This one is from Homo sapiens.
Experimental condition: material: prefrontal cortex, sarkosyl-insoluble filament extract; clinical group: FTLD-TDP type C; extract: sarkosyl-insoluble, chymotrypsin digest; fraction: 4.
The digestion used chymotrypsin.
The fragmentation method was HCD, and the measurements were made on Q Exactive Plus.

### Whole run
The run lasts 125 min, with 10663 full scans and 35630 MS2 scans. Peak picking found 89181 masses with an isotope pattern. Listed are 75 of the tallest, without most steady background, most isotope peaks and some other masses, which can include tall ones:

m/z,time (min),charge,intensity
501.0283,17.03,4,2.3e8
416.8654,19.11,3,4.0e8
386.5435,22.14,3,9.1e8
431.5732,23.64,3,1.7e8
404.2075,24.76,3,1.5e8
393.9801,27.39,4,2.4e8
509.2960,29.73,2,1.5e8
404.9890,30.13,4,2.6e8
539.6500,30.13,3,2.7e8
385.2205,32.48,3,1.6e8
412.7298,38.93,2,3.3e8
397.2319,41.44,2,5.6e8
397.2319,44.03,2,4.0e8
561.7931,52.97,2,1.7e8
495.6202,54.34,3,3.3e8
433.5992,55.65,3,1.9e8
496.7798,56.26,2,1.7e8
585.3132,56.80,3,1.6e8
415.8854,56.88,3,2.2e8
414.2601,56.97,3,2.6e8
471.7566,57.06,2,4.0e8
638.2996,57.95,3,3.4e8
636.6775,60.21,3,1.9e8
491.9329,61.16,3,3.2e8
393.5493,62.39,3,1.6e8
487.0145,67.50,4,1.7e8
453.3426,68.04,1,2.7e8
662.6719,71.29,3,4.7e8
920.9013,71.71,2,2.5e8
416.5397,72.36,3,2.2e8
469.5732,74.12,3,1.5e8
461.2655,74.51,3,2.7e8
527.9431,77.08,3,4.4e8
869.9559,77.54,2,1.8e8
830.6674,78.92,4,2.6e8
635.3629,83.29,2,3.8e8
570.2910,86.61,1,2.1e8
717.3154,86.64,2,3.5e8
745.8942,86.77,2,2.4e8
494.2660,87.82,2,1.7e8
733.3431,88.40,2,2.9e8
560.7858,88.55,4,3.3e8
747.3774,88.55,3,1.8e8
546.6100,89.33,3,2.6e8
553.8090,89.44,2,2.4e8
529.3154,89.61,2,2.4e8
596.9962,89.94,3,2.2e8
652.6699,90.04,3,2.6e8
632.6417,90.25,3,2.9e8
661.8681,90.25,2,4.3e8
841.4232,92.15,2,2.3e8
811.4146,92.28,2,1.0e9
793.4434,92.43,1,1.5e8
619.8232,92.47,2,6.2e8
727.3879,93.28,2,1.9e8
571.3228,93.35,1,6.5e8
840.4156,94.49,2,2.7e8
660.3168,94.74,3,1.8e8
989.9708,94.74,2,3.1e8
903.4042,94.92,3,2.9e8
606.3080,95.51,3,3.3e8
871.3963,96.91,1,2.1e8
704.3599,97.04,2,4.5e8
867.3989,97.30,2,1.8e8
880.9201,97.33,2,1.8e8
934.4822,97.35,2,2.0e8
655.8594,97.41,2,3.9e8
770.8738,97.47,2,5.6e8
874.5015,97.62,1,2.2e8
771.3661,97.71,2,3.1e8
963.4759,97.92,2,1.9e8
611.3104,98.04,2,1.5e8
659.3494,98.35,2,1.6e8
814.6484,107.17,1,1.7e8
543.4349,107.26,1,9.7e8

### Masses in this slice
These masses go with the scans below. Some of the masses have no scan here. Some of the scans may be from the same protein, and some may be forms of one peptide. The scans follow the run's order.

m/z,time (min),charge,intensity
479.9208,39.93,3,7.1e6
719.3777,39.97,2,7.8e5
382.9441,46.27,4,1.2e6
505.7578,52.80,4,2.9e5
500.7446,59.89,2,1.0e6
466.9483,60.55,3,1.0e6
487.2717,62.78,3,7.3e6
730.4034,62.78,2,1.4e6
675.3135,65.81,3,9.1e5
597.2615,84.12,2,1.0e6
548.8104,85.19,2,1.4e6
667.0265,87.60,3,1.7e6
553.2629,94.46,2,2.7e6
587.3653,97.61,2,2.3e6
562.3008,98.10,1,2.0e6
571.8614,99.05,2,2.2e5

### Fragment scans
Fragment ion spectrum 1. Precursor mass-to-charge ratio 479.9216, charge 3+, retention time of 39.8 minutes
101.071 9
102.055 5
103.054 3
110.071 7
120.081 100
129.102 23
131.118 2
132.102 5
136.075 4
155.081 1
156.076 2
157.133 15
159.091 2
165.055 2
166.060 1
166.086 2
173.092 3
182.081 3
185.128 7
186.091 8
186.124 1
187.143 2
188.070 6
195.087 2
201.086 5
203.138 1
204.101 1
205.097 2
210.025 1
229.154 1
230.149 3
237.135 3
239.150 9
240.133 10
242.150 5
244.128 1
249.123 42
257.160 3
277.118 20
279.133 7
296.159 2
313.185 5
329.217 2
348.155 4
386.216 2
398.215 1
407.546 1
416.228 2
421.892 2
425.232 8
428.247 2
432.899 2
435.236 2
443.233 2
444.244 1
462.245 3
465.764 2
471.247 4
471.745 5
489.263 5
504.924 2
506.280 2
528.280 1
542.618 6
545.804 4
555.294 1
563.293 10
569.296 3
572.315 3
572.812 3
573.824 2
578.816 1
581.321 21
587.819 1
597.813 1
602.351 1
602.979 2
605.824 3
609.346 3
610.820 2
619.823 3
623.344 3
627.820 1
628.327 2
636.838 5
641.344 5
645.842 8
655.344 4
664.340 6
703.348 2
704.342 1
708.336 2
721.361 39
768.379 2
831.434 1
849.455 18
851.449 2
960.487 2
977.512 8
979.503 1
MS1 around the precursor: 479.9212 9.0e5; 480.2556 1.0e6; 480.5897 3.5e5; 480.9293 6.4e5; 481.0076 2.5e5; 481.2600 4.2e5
Candidate: FEAIQKGTGARPY
Confidence: firm
Could also be: none
Explained peaks: y1 = 182.081, y2 = 279.133, y3 = 435.236, y5 = 563.293, y6 = 664.340, y7 = 721.361, y8 = 849.455, y8^2 = 425.232, y9 = 977.512, y9^2 = 489.263, y10^2 = 545.804, y11^2 = 581.321, y12^2 = 645.842, b2 = 277.118, b3 = 348.155, y7-H2O = 703.348, y7-NH3 = 704.342, y8-H2O^2 = 416.228, y9-NH3 = 960.487, y11-H2O^2 = 572.315, y11-NH3^2 = 572.812, y12-H2O^2 = 636.838, a2 = 249.123, internal AI-CO = 157.133, internal EA-CO = 173.092, internal AI = 185.128, internal KG = 186.124, internal EA = 201.086, internal IQ = 242.150, internal QK = 257.160, internal AIQ = 313.185, internal TGAR = 386.216, imm(Q) = 101.071, imm(E) = 102.055, imm(F) = 120.081, imm(Y) = 136.075

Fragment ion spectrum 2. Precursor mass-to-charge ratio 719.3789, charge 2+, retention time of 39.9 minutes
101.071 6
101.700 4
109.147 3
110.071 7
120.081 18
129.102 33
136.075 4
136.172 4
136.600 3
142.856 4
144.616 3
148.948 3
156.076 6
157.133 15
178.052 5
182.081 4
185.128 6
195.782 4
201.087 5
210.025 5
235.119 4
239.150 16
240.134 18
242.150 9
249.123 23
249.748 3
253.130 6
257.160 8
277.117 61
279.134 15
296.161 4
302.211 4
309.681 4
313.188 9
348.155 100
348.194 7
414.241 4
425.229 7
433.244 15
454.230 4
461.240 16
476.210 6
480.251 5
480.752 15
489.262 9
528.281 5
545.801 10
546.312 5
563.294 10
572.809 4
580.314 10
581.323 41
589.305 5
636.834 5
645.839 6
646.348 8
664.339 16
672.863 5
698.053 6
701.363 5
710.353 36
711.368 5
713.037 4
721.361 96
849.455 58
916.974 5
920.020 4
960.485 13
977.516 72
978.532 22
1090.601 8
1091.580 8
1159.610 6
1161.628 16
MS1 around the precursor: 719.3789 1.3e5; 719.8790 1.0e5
The same neutral mass as scan 1, at another charge and at about the same time. Recurring here: that scan's y7, y8, y8^2, y9, y9^2, y10^2, y11^2 and y12^2.
Candidate: FEAIQKGTGARPY
Confidence: firm
Could also be: none
Explained peaks: y1 = 182.081, y2 = 279.134, y5 = 563.294, y6 = 664.339, y7 = 721.361, y8 = 849.455, y8^2 = 425.229, y9 = 977.516, y9^2 = 489.262, y10 = 1090.601, y10^2 = 545.801, y11 = 1161.628, y11^2 = 581.323, y12^2 = 645.839, b2 = 277.117, b3 = 348.155, b4 = 461.240, b5 = 589.305, b11 = 1159.610, b11^2 = 580.314, y9-NH3 = 960.485, y9-H2O^2 = 480.251, y9-NH3^2 = 480.752, y11-NH3^2 = 572.809, y12-H2O^2 = 636.834, a2 = 249.123, a4 = 433.244, internal AI-CO = 157.133, internal AI = 185.128, internal EA = 201.087, internal IQ = 242.150, internal QK = 257.160, internal AIQ = 313.188, imm(Q) = 101.071, imm(F) = 120.081, imm(Y) = 136.075

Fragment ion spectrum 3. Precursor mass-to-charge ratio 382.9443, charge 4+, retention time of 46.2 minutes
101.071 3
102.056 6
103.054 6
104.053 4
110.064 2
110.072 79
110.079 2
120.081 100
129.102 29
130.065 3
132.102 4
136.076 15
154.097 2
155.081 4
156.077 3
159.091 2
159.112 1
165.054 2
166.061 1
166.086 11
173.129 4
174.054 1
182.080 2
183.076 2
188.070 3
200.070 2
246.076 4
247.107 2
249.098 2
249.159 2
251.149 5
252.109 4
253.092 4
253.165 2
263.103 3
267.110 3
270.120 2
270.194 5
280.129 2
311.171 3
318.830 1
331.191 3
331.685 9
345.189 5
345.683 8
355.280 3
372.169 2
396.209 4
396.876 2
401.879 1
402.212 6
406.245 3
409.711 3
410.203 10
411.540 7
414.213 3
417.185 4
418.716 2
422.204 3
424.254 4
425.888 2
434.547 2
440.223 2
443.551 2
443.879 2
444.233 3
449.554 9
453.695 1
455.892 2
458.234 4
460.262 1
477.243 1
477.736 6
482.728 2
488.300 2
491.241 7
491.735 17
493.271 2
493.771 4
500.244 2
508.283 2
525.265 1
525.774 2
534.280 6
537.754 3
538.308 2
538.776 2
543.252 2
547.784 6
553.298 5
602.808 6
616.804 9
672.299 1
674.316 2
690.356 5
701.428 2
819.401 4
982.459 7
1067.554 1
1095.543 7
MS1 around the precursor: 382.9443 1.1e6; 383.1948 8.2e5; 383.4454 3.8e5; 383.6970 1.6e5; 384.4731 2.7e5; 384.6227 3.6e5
Candidate: no peptide assigned

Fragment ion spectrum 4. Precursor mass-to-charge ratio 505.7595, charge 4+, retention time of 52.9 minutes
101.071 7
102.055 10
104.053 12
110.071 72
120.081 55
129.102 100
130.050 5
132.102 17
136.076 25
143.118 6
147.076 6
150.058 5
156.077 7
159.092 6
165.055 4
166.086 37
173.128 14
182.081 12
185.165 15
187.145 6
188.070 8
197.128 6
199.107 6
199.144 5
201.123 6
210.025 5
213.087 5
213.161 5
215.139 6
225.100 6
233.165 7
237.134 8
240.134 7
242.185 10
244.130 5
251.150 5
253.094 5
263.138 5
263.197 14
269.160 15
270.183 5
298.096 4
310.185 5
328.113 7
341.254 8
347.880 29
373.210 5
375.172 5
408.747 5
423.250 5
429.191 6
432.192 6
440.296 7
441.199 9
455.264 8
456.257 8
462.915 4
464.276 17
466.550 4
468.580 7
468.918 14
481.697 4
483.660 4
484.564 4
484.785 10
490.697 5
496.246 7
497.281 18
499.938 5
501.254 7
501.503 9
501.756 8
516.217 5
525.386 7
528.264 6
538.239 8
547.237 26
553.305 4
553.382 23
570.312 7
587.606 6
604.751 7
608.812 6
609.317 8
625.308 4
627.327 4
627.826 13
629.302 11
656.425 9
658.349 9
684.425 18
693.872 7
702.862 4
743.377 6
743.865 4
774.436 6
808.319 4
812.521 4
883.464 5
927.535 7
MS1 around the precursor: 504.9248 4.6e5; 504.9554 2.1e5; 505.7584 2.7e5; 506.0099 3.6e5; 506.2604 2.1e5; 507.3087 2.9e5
Candidate: VIRAIMKDPDDHTVC[Carbamidomethyl]HL
Confidence: firm
Could also be: none
Explained peaks: y1 = 132.102, y2 = 269.160, y3 = 429.191, y4 = 528.264, y5 = 629.302, y7^2 = 441.199, y9^2 = 547.237, y10^2 = 604.751, b2 = 213.161, b4 = 440.296, b5 = 553.382, b6 = 684.425, b7 = 812.521, b8 = 927.535, b8^2 = 464.276, b10^2 = 570.312, b11^2 = 627.826, y2-H2O = 251.150, y7-H2O^2 = 432.192, y9-H2O^2 = 538.239, b8-H2O^2 = 455.264, a2 = 185.165, a5 = 525.386, a6 = 656.425, precursor-H2O^4 = 501.254, precursor-NH3^4 = 501.503, internal DPD = 328.113, internal MKD = 375.172, imm(M) = 104.053, imm(H) = 110.071, precursor-NH3^4 isotope = 501.756

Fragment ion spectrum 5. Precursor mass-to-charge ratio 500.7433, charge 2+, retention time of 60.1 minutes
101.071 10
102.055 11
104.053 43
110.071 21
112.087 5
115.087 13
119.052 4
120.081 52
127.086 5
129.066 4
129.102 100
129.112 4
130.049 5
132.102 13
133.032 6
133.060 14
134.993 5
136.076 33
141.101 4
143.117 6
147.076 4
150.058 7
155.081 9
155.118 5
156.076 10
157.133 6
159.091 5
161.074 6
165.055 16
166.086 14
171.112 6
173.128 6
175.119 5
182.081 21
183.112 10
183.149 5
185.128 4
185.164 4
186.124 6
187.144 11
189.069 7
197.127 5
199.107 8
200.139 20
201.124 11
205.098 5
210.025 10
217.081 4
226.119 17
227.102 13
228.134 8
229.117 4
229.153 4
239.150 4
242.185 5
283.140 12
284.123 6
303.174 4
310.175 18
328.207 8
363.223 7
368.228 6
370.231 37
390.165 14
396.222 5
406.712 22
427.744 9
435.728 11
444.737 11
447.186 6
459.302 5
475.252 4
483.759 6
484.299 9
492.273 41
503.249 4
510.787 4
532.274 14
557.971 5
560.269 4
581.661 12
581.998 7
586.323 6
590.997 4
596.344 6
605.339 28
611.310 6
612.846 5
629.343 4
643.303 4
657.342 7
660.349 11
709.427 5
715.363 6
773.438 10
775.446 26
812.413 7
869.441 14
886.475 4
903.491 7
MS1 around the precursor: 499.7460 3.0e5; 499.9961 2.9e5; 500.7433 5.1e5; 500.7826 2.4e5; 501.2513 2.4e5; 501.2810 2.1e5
Candidate: MGPEYIKY
Confidence: firm
Could also be: none
Explained peaks: y1 = 182.081, y2 = 310.175, y4 = 586.323, y5 = 715.363, y6 = 812.413, y6^2 = 406.712, y7 = 869.441, b2 = 189.069, a2 = 161.074, imm(E) = 102.055, imm(M) = 104.053, imm(Y) = 136.076

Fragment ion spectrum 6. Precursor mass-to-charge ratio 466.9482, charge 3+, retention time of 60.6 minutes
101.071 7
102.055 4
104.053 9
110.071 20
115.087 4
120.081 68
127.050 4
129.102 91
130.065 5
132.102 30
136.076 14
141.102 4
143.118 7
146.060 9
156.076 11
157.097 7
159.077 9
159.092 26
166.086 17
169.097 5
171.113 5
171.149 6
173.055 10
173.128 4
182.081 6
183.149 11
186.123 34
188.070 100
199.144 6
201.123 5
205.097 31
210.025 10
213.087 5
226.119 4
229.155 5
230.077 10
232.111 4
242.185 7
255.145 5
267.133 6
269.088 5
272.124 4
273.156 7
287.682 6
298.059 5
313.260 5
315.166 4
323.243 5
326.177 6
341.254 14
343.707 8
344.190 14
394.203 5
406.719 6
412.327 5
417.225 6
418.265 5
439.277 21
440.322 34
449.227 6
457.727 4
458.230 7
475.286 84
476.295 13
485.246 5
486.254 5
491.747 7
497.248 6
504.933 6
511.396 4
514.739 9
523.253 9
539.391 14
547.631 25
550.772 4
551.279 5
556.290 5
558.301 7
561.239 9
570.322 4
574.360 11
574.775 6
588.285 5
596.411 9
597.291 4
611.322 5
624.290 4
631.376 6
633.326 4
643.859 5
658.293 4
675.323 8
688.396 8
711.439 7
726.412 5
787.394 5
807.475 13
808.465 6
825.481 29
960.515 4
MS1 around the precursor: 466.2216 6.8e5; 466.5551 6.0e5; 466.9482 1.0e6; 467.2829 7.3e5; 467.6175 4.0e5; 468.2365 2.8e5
Candidate: KLVVVGDGGVGKSAL
Confidence: firm
Could also be: none
Explained peaks: y1 = 132.102, y4 = 418.265, y5 = 475.286, y6 = 574.360, y6^2 = 287.682, y7 = 631.376, y8 = 688.396, b2 = 242.185, b3 = 341.254, b4 = 440.322, b5 = 539.391, b6 = 596.411, b7 = 711.439, b9 = 825.481, y4-NH3^2 = 201.123, y13-H2O^2 = 570.322, b3-H2O = 323.243, b9-H2O = 807.475, a3 = 313.260, a4 = 412.327, a5 = 511.396, internal GDG = 230.077, internal GKS-H2O = 255.145, internal VGD = 272.124, internal GKS = 273.156, internal GKSA = 344.190

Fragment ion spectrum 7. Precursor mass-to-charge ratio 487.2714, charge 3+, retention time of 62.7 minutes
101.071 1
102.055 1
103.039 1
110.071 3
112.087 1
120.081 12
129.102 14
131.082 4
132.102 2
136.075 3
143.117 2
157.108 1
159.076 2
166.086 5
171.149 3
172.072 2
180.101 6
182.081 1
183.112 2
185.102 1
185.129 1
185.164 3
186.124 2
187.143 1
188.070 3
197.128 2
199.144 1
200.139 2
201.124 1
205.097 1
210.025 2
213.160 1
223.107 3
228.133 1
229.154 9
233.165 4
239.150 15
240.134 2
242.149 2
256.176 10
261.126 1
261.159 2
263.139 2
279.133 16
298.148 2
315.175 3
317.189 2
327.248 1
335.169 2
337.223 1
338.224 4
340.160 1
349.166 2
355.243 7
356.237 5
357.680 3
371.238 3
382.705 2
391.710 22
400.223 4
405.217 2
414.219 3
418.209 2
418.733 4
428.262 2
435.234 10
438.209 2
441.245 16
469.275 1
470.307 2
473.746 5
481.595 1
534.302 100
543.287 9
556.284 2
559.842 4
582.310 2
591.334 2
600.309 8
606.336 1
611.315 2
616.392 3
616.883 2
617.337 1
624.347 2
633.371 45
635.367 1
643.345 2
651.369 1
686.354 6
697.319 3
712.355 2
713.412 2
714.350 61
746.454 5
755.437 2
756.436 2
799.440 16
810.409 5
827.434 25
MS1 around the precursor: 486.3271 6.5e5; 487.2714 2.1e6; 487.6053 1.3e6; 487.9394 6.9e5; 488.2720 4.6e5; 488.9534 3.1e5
Candidate: SARIDGNLVVRPY
Confidence: firm
Could also be: none
Explained peaks: y1 = 182.081, y2 = 279.133, y3 = 435.234, y4 = 534.302, y5 = 633.371, y5^2 = 317.189, y6 = 746.454, y11^2 = 651.369, b2 = 159.076, b3 = 315.175, b4 = 428.262, b5 = 543.287, b6 = 600.309, b7 = 714.350, b7^2 = 357.680, b8 = 827.434, b8^2 = 414.219, b11^2 = 591.334, y3-NH3 = 418.209, b3-NH3 = 298.148, b5-H2O^2 = 263.139, b7-NH3 = 697.319, b7-NH3^2 = 349.166, b8-NH3 = 810.409, b8-H2O^2 = 405.217, a2 = 131.082, a7 = 686.354, a8 = 799.440, precursor-NH3^3 = 481.595, internal VV-CO = 171.149, internal GN = 172.072, internal LV-CO = 185.164, internal VV = 199.144, internal NL-CO = 200.139, internal LV = 213.160, internal NL = 228.133, internal VR = 256.176, internal VVR = 355.243, imm(R-NH3) = 112.087, imm(Y) = 136.075

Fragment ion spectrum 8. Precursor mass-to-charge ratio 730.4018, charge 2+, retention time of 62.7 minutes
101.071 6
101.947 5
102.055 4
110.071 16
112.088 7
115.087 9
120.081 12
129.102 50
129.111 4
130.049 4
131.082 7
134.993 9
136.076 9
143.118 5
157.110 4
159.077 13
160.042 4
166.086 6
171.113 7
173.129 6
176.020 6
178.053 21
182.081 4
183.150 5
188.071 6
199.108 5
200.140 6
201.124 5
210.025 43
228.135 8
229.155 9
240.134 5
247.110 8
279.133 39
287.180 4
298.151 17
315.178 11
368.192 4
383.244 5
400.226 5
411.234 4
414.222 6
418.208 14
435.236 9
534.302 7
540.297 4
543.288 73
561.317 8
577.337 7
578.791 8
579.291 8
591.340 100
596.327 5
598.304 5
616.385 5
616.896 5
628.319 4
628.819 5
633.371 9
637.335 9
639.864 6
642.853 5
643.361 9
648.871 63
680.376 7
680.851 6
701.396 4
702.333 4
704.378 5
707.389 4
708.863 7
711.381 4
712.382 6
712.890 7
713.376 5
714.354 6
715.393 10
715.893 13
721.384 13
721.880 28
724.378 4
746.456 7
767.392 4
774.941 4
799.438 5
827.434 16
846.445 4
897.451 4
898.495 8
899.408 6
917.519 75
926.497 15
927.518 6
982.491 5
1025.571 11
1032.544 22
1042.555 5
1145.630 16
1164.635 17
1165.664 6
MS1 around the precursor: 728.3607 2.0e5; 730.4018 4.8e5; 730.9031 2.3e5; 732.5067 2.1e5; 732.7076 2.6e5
Same neutral mass as scan 7, at another charge and at about the same time. Recurring here: scan 7's b8^2, b11^2, y1, y2, y3, y4, y5 and y6.
Candidate: SARIDGNLVVRPY
Confidence: firm
Could also be: none
Explained peaks: y1 = 182.081, y2 = 279.133, y3 = 435.236, y4 = 534.302, y5 = 633.371, y6 = 746.456, y8 = 917.519, y9 = 1032.544, y10 = 1145.630, b2 = 159.077, b3 = 315.178, b5 = 543.288, b7 = 714.354, b8 = 827.434, b8^2 = 414.222, b9 = 926.497, b10 = 1025.571, b11^2 = 591.340, b12^2 = 639.864, y3-NH3 = 418.208, y11-NH3^2 = 642.853, b3-NH3 = 298.151, b4-NH3 = 411.234, a2 = 131.082, a3 = 287.180, a8 = 799.438, internal NL-CO = 200.140, internal NL = 228.135, imm(R-NH3) = 112.088, imm(Y) = 136.076

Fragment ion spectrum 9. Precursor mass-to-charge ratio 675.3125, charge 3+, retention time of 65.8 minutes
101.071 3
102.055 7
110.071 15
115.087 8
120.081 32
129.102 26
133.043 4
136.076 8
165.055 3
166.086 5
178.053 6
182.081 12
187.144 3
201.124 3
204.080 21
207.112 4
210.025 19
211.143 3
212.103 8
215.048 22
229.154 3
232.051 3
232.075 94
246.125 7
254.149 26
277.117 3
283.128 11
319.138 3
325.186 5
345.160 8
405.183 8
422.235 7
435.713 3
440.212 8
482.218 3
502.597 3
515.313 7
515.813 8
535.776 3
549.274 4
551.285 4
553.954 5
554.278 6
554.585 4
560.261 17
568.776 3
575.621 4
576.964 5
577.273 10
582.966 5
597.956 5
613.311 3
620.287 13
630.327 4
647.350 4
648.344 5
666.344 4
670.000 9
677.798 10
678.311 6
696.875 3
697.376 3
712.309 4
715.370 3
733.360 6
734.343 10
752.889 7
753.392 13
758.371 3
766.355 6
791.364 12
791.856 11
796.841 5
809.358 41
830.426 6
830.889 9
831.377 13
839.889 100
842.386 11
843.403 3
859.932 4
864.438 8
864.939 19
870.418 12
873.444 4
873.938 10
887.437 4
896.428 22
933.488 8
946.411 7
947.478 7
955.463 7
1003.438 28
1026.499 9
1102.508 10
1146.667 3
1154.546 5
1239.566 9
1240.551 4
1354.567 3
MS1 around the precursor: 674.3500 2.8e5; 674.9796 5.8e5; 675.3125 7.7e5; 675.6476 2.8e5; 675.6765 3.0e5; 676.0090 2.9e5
Candidate: AC[Carbamidomethyl]LPNLDHVGHPTERC[Carbamidomethyl]F with an M+1 precursor
Confidence: firm
Could also be: none
Explained peaks: y1 = 166.086, y3 = 482.218, y5 = 712.309, y6 = 809.358, y6^2 = 405.183, y7 = 946.411, y8 = 1003.438, y9 = 1102.508, y10 = 1239.566, y10^2 = 620.287, y11^2 = 677.798, y12^2 = 734.343, y13^2 = 791.364, y14^2 = 839.889, y14^3 = 560.261, y15^2 = 896.428, y15^3 = 597.956, b2 = 232.075, b3 = 345.160, y14-H2O^2 = 830.889, y14-NH3^2 = 831.377, b7-H2O = 766.355, a2 = 204.080, internal LP = 211.143, internal PN = 212.103, internal LPN = 325.186, internal PNLD = 440.212, internal PNLDH = 577.273, imm(E) = 102.055, imm(H) = 110.071, imm(F) = 120.081, imm(C(cam)) = 133.043

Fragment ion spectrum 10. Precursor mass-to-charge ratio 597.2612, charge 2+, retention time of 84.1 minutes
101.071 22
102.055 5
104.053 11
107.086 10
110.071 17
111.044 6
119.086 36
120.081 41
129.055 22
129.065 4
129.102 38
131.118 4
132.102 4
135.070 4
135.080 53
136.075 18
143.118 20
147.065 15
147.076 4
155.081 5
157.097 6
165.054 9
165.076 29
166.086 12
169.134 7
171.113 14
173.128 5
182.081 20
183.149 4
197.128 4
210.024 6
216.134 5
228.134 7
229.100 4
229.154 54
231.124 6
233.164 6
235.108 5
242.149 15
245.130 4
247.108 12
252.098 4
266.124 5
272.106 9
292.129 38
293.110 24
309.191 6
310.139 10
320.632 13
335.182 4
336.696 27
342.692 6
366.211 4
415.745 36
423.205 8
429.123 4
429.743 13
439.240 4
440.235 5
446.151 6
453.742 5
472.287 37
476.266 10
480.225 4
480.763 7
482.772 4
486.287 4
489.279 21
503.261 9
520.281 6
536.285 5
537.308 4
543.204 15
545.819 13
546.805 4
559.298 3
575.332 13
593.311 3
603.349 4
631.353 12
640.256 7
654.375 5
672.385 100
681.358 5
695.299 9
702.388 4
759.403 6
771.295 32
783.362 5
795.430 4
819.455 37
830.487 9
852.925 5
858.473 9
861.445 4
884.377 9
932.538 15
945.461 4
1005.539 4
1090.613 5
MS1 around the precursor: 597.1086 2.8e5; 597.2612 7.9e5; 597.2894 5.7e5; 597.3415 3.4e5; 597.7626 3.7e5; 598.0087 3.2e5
Candidate: MC[Carbamidomethyl]GPPPMIQY
Confidence: good
Could also be: none
Explained peaks: y1 = 182.081, y2 = 310.139, b4 = 446.151, b5 = 543.204, b6 = 640.256, b7 = 771.295, b8 = 884.377, y2-H2O = 292.129, y2-NH3 = 293.110, imm(Q) = 101.071, imm(M) = 104.053, imm(Y) = 136.075

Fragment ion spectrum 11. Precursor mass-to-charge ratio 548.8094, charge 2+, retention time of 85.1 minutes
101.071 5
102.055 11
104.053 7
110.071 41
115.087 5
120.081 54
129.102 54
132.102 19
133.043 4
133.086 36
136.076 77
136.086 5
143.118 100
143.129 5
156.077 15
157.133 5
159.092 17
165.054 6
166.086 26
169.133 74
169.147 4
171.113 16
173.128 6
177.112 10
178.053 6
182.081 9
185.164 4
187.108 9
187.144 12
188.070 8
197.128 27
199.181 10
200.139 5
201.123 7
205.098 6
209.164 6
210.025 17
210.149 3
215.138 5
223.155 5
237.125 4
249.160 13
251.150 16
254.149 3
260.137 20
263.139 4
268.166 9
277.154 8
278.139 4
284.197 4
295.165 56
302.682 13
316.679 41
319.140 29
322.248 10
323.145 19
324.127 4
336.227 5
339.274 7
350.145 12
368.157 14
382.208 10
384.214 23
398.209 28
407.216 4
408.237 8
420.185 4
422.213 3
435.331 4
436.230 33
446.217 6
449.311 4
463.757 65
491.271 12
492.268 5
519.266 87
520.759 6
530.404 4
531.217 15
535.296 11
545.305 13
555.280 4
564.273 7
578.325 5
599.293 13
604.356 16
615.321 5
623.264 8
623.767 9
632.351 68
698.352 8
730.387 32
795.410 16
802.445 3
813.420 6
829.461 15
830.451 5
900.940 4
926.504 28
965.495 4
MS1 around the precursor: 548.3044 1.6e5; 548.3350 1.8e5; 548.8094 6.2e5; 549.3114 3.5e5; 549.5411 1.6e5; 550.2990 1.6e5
Candidate: GLPVGQHIYL
Confidence: good
Could also be: none
Explained peaks: y1 = 132.102, y2 = 295.165, y4 = 545.305, y6 = 730.387, y7 = 829.461, y8 = 926.504, y8^2 = 463.757, b2 = 171.113, b3 = 268.166, b8 = 802.445, y2-H2O = 277.154, a2 = 143.118, internal PVG = 254.149, internal GQH = 323.145, internal PVGQ = 382.208, internal VGQH = 422.213, internal GQHI = 436.230, internal PVGQH = 519.266, internal PVGQHI = 632.351, imm(Q) = 101.071, imm(H) = 110.071, imm(Y) = 136.076

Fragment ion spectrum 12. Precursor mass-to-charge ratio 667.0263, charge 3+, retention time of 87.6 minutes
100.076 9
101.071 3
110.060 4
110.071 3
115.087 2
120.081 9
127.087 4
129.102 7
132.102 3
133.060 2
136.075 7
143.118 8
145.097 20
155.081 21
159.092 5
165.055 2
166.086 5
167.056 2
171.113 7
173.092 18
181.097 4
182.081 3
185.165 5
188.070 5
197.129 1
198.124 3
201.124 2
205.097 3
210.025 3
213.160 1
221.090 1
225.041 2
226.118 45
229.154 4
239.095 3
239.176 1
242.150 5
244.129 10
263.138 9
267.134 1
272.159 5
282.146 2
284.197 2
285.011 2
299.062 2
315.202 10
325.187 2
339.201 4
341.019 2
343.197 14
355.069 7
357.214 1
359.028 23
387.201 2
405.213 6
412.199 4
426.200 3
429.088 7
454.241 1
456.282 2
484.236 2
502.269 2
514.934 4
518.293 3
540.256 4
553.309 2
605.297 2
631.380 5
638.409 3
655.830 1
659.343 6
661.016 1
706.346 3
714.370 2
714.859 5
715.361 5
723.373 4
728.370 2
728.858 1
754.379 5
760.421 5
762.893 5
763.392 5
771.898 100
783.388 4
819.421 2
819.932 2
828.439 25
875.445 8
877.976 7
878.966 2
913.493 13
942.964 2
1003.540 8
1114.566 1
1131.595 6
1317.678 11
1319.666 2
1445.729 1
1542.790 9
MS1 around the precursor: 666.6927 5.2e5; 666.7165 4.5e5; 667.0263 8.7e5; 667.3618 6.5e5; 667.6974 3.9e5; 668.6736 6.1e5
Candidate: ATAVIPQWQKDELRETL with an M+1 precursor
Confidence: firm
Could also be: none
Explained peaks: y1 = 132.102, y4 = 518.293, y5 = 631.380, y6 = 760.421, y7 = 875.445, y8 = 1003.540, y8^2 = 502.269, y9 = 1131.595, y10 = 1317.678, y10^2 = 659.343, y11 = 1445.729, y11^2 = 723.373, y12 = 1542.790, y12^2 = 771.898, y13^2 = 828.439, y14^2 = 877.976, y15^2 = 913.493, b2 = 173.092, b3 = 244.129, b4 = 343.197, b5 = 456.282, y9-NH3 = 1114.566, y11-H2O^2 = 714.370, y11-NH3^2 = 714.859, y12-H2O^2 = 762.893, y12-NH3^2 = 763.392, y13-NH3^2 = 819.932, b2-H2O = 155.081, b3-H2O = 226.118, b4-H2O = 325.187, b10-H2O^2 = 553.309, a2 = 145.097, a4 = 315.202, precursor-NH3^3 = 661.016, internal AV-CO = 143.118, internal AV = 171.113, internal VI-CO = 185.165, internal VI = 213.160, internal TAV = 272.159, internal AVI = 284.197, internal IPQ = 339.201, internal RET = 387.201, internal PQW = 412.199, internal PQWQ = 540.256, imm(Q) = 101.071, imm(W) = 159.092, y11-NH3^2 isotope = 715.361

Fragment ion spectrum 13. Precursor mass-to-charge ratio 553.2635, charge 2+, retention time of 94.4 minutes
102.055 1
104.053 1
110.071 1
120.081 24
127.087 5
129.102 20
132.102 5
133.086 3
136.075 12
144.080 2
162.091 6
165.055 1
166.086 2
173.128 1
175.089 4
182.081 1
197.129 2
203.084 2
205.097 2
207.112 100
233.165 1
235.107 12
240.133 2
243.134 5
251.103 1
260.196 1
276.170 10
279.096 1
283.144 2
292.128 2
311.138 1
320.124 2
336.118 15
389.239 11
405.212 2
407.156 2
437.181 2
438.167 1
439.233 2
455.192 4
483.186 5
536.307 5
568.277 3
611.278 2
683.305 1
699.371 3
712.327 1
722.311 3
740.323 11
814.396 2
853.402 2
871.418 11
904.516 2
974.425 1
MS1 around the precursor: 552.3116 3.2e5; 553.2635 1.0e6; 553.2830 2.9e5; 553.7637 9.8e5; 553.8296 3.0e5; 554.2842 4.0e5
Candidate: SFGDYFKEL
Confidence: firm
Could also be: none
Explained peaks: y1 = 132.102, y3 = 389.239, y4 = 536.307, y5 = 699.371, y6 = 814.396, y7 = 871.418, b2 = 235.107, b3 = 292.128, b4 = 407.156, b8 = 974.425, y2-H2O = 243.134, y7-H2O = 853.402, a2 = 207.112, internal FG = 205.097, internal DY-CO = 251.103, internal FK = 276.170, internal DY = 279.096, internal YF-CO = 283.144, internal YF = 311.138, internal FGD = 320.124, internal GDY = 336.118, internal FKE = 405.212, internal YFK = 439.233, internal FGDY = 483.186, internal YFKE = 568.277, imm(E) = 102.055, imm(F) = 120.081, imm(Y) = 136.075

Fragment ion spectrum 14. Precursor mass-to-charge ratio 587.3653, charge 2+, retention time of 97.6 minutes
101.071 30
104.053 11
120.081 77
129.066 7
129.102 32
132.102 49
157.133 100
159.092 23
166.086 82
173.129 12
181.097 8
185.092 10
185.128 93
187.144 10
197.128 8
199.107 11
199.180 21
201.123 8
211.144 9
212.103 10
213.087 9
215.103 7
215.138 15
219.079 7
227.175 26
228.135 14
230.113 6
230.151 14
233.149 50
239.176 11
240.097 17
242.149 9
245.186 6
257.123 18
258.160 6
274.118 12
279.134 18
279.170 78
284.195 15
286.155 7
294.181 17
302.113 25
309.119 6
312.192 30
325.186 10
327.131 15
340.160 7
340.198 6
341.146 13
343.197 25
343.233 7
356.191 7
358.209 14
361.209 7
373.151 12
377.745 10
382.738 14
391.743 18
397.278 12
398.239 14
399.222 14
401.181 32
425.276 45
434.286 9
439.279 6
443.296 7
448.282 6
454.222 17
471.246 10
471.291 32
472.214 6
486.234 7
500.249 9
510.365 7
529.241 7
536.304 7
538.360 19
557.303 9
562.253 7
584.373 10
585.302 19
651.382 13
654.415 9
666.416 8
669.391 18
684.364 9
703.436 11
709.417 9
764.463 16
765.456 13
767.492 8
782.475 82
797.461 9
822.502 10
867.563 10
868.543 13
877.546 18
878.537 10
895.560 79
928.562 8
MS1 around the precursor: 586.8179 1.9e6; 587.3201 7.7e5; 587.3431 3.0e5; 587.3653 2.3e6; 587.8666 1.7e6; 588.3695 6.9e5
Candidate: TKQLPTLILF
Confidence: firm
Could also be: none
Explained peaks: y1 = 166.086, y2 = 279.170, y6 = 703.436, b2 = 230.151, b3 = 358.209, b4 = 471.291, b6 = 669.391, b7 = 782.475, b7^2 = 391.743, b8 = 895.560, b8^2 = 448.282, b3-H2O = 340.198, b6-H2O = 651.382, b7-H2O = 764.463, b7-NH3 = 765.456, b7-H2O^2 = 382.738, b8-H2O = 877.546, b8-NH3 = 878.537, b8-H2O^2 = 439.279, a4 = 443.296, a8 = 867.563, internal LPT-H2O = 294.181, internal LPT = 312.192, internal LPTL = 425.276, internal PTLIL = 538.360, imm(Q) = 101.071, imm(F) = 120.081

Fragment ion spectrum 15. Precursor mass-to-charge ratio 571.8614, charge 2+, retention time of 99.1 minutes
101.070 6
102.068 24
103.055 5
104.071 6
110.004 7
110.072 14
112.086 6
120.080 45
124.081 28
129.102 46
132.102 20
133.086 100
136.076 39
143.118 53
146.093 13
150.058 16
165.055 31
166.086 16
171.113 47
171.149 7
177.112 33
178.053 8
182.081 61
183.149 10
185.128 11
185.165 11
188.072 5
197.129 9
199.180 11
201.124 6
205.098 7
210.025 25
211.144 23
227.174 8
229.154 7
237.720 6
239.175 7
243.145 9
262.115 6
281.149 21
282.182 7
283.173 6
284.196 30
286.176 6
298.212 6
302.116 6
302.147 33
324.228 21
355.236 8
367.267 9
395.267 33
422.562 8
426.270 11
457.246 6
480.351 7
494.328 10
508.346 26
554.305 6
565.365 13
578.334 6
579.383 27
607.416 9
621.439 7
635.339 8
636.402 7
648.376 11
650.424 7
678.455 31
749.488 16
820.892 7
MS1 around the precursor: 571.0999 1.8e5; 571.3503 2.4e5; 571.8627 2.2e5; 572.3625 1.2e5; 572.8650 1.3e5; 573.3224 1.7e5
Candidate: AVLAPLIALVY
Confidence: firm
Could also be: none
Explained peaks: y1 = 182.081, y2 = 281.149, b2 = 171.113, b3 = 284.196, b4 = 355.236, b6 = 565.365, b7 = 678.455, b8 = 749.488, a2 = 143.118, internal LAP = 282.182, internal LIA = 298.212, internal PLI = 324.228, internal LAPL = 395.267, internal PLIAL = 508.346, internal PLIALV = 607.416, imm(Y) = 136.076

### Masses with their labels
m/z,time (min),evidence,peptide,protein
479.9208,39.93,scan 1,FEAIQKGTGARPY,AARS1
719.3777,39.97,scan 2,FEAIQKGTGARPY,AARS1
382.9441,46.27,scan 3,unassigned,-
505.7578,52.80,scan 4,VIRAIMKDPDDHTVC[Carbamidomethyl]HL,CYB5R3
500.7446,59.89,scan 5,MGPEYIKY,TMX2
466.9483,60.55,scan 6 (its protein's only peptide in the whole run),KLVVVGDGGVGKSAL,MRAS (rests on one peptide)
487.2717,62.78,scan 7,SARIDGNLVVRPY,CYB5R3
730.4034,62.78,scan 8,SARIDGNLVVRPY,CYB5R3
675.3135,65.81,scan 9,AC[Carbamidomethyl]LPNLDHVGHPTERC[Carbamidomethyl]F with an M+1 precursor,CYB5R3
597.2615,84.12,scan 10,MC[Carbamidomethyl]GPPPMIQY,CYB5R3
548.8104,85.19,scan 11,GLPVGQHIYL,CYB5R3
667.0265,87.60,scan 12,ATAVIPQWQKDELRETL with an M+1 precursor,AARS1
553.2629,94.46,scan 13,SFGDYFKEL,AARS1
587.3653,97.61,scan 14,TKQLPTLILF,TMX2
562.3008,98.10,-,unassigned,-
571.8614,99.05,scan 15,AVLAPLIALVY,TMX2

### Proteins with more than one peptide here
- Scans 1, 2, 12 and 13: 3 peptides of Alanine--tRNA ligase, cytoplasmic (AARS1, P49588). These scans cover residues 105-113, 267-279 and 803-819 of its 968 residues.
- Scans 4, 7, 8, 9, 10 and 11: 5 peptides of NADH-cytochrome b5 reductase 3 (CYB5R3, P00387). These scans cover residues 72-94, 190-206 and 273-299 of its 301 residues.
- Scans 5, 14 and 15: 3 peptides of Thioredoxin-related transmembrane protein 2 (TMX2, Q9Y320). These scans cover residues 2-12, 133-140 and 214-223 of its 296 residues.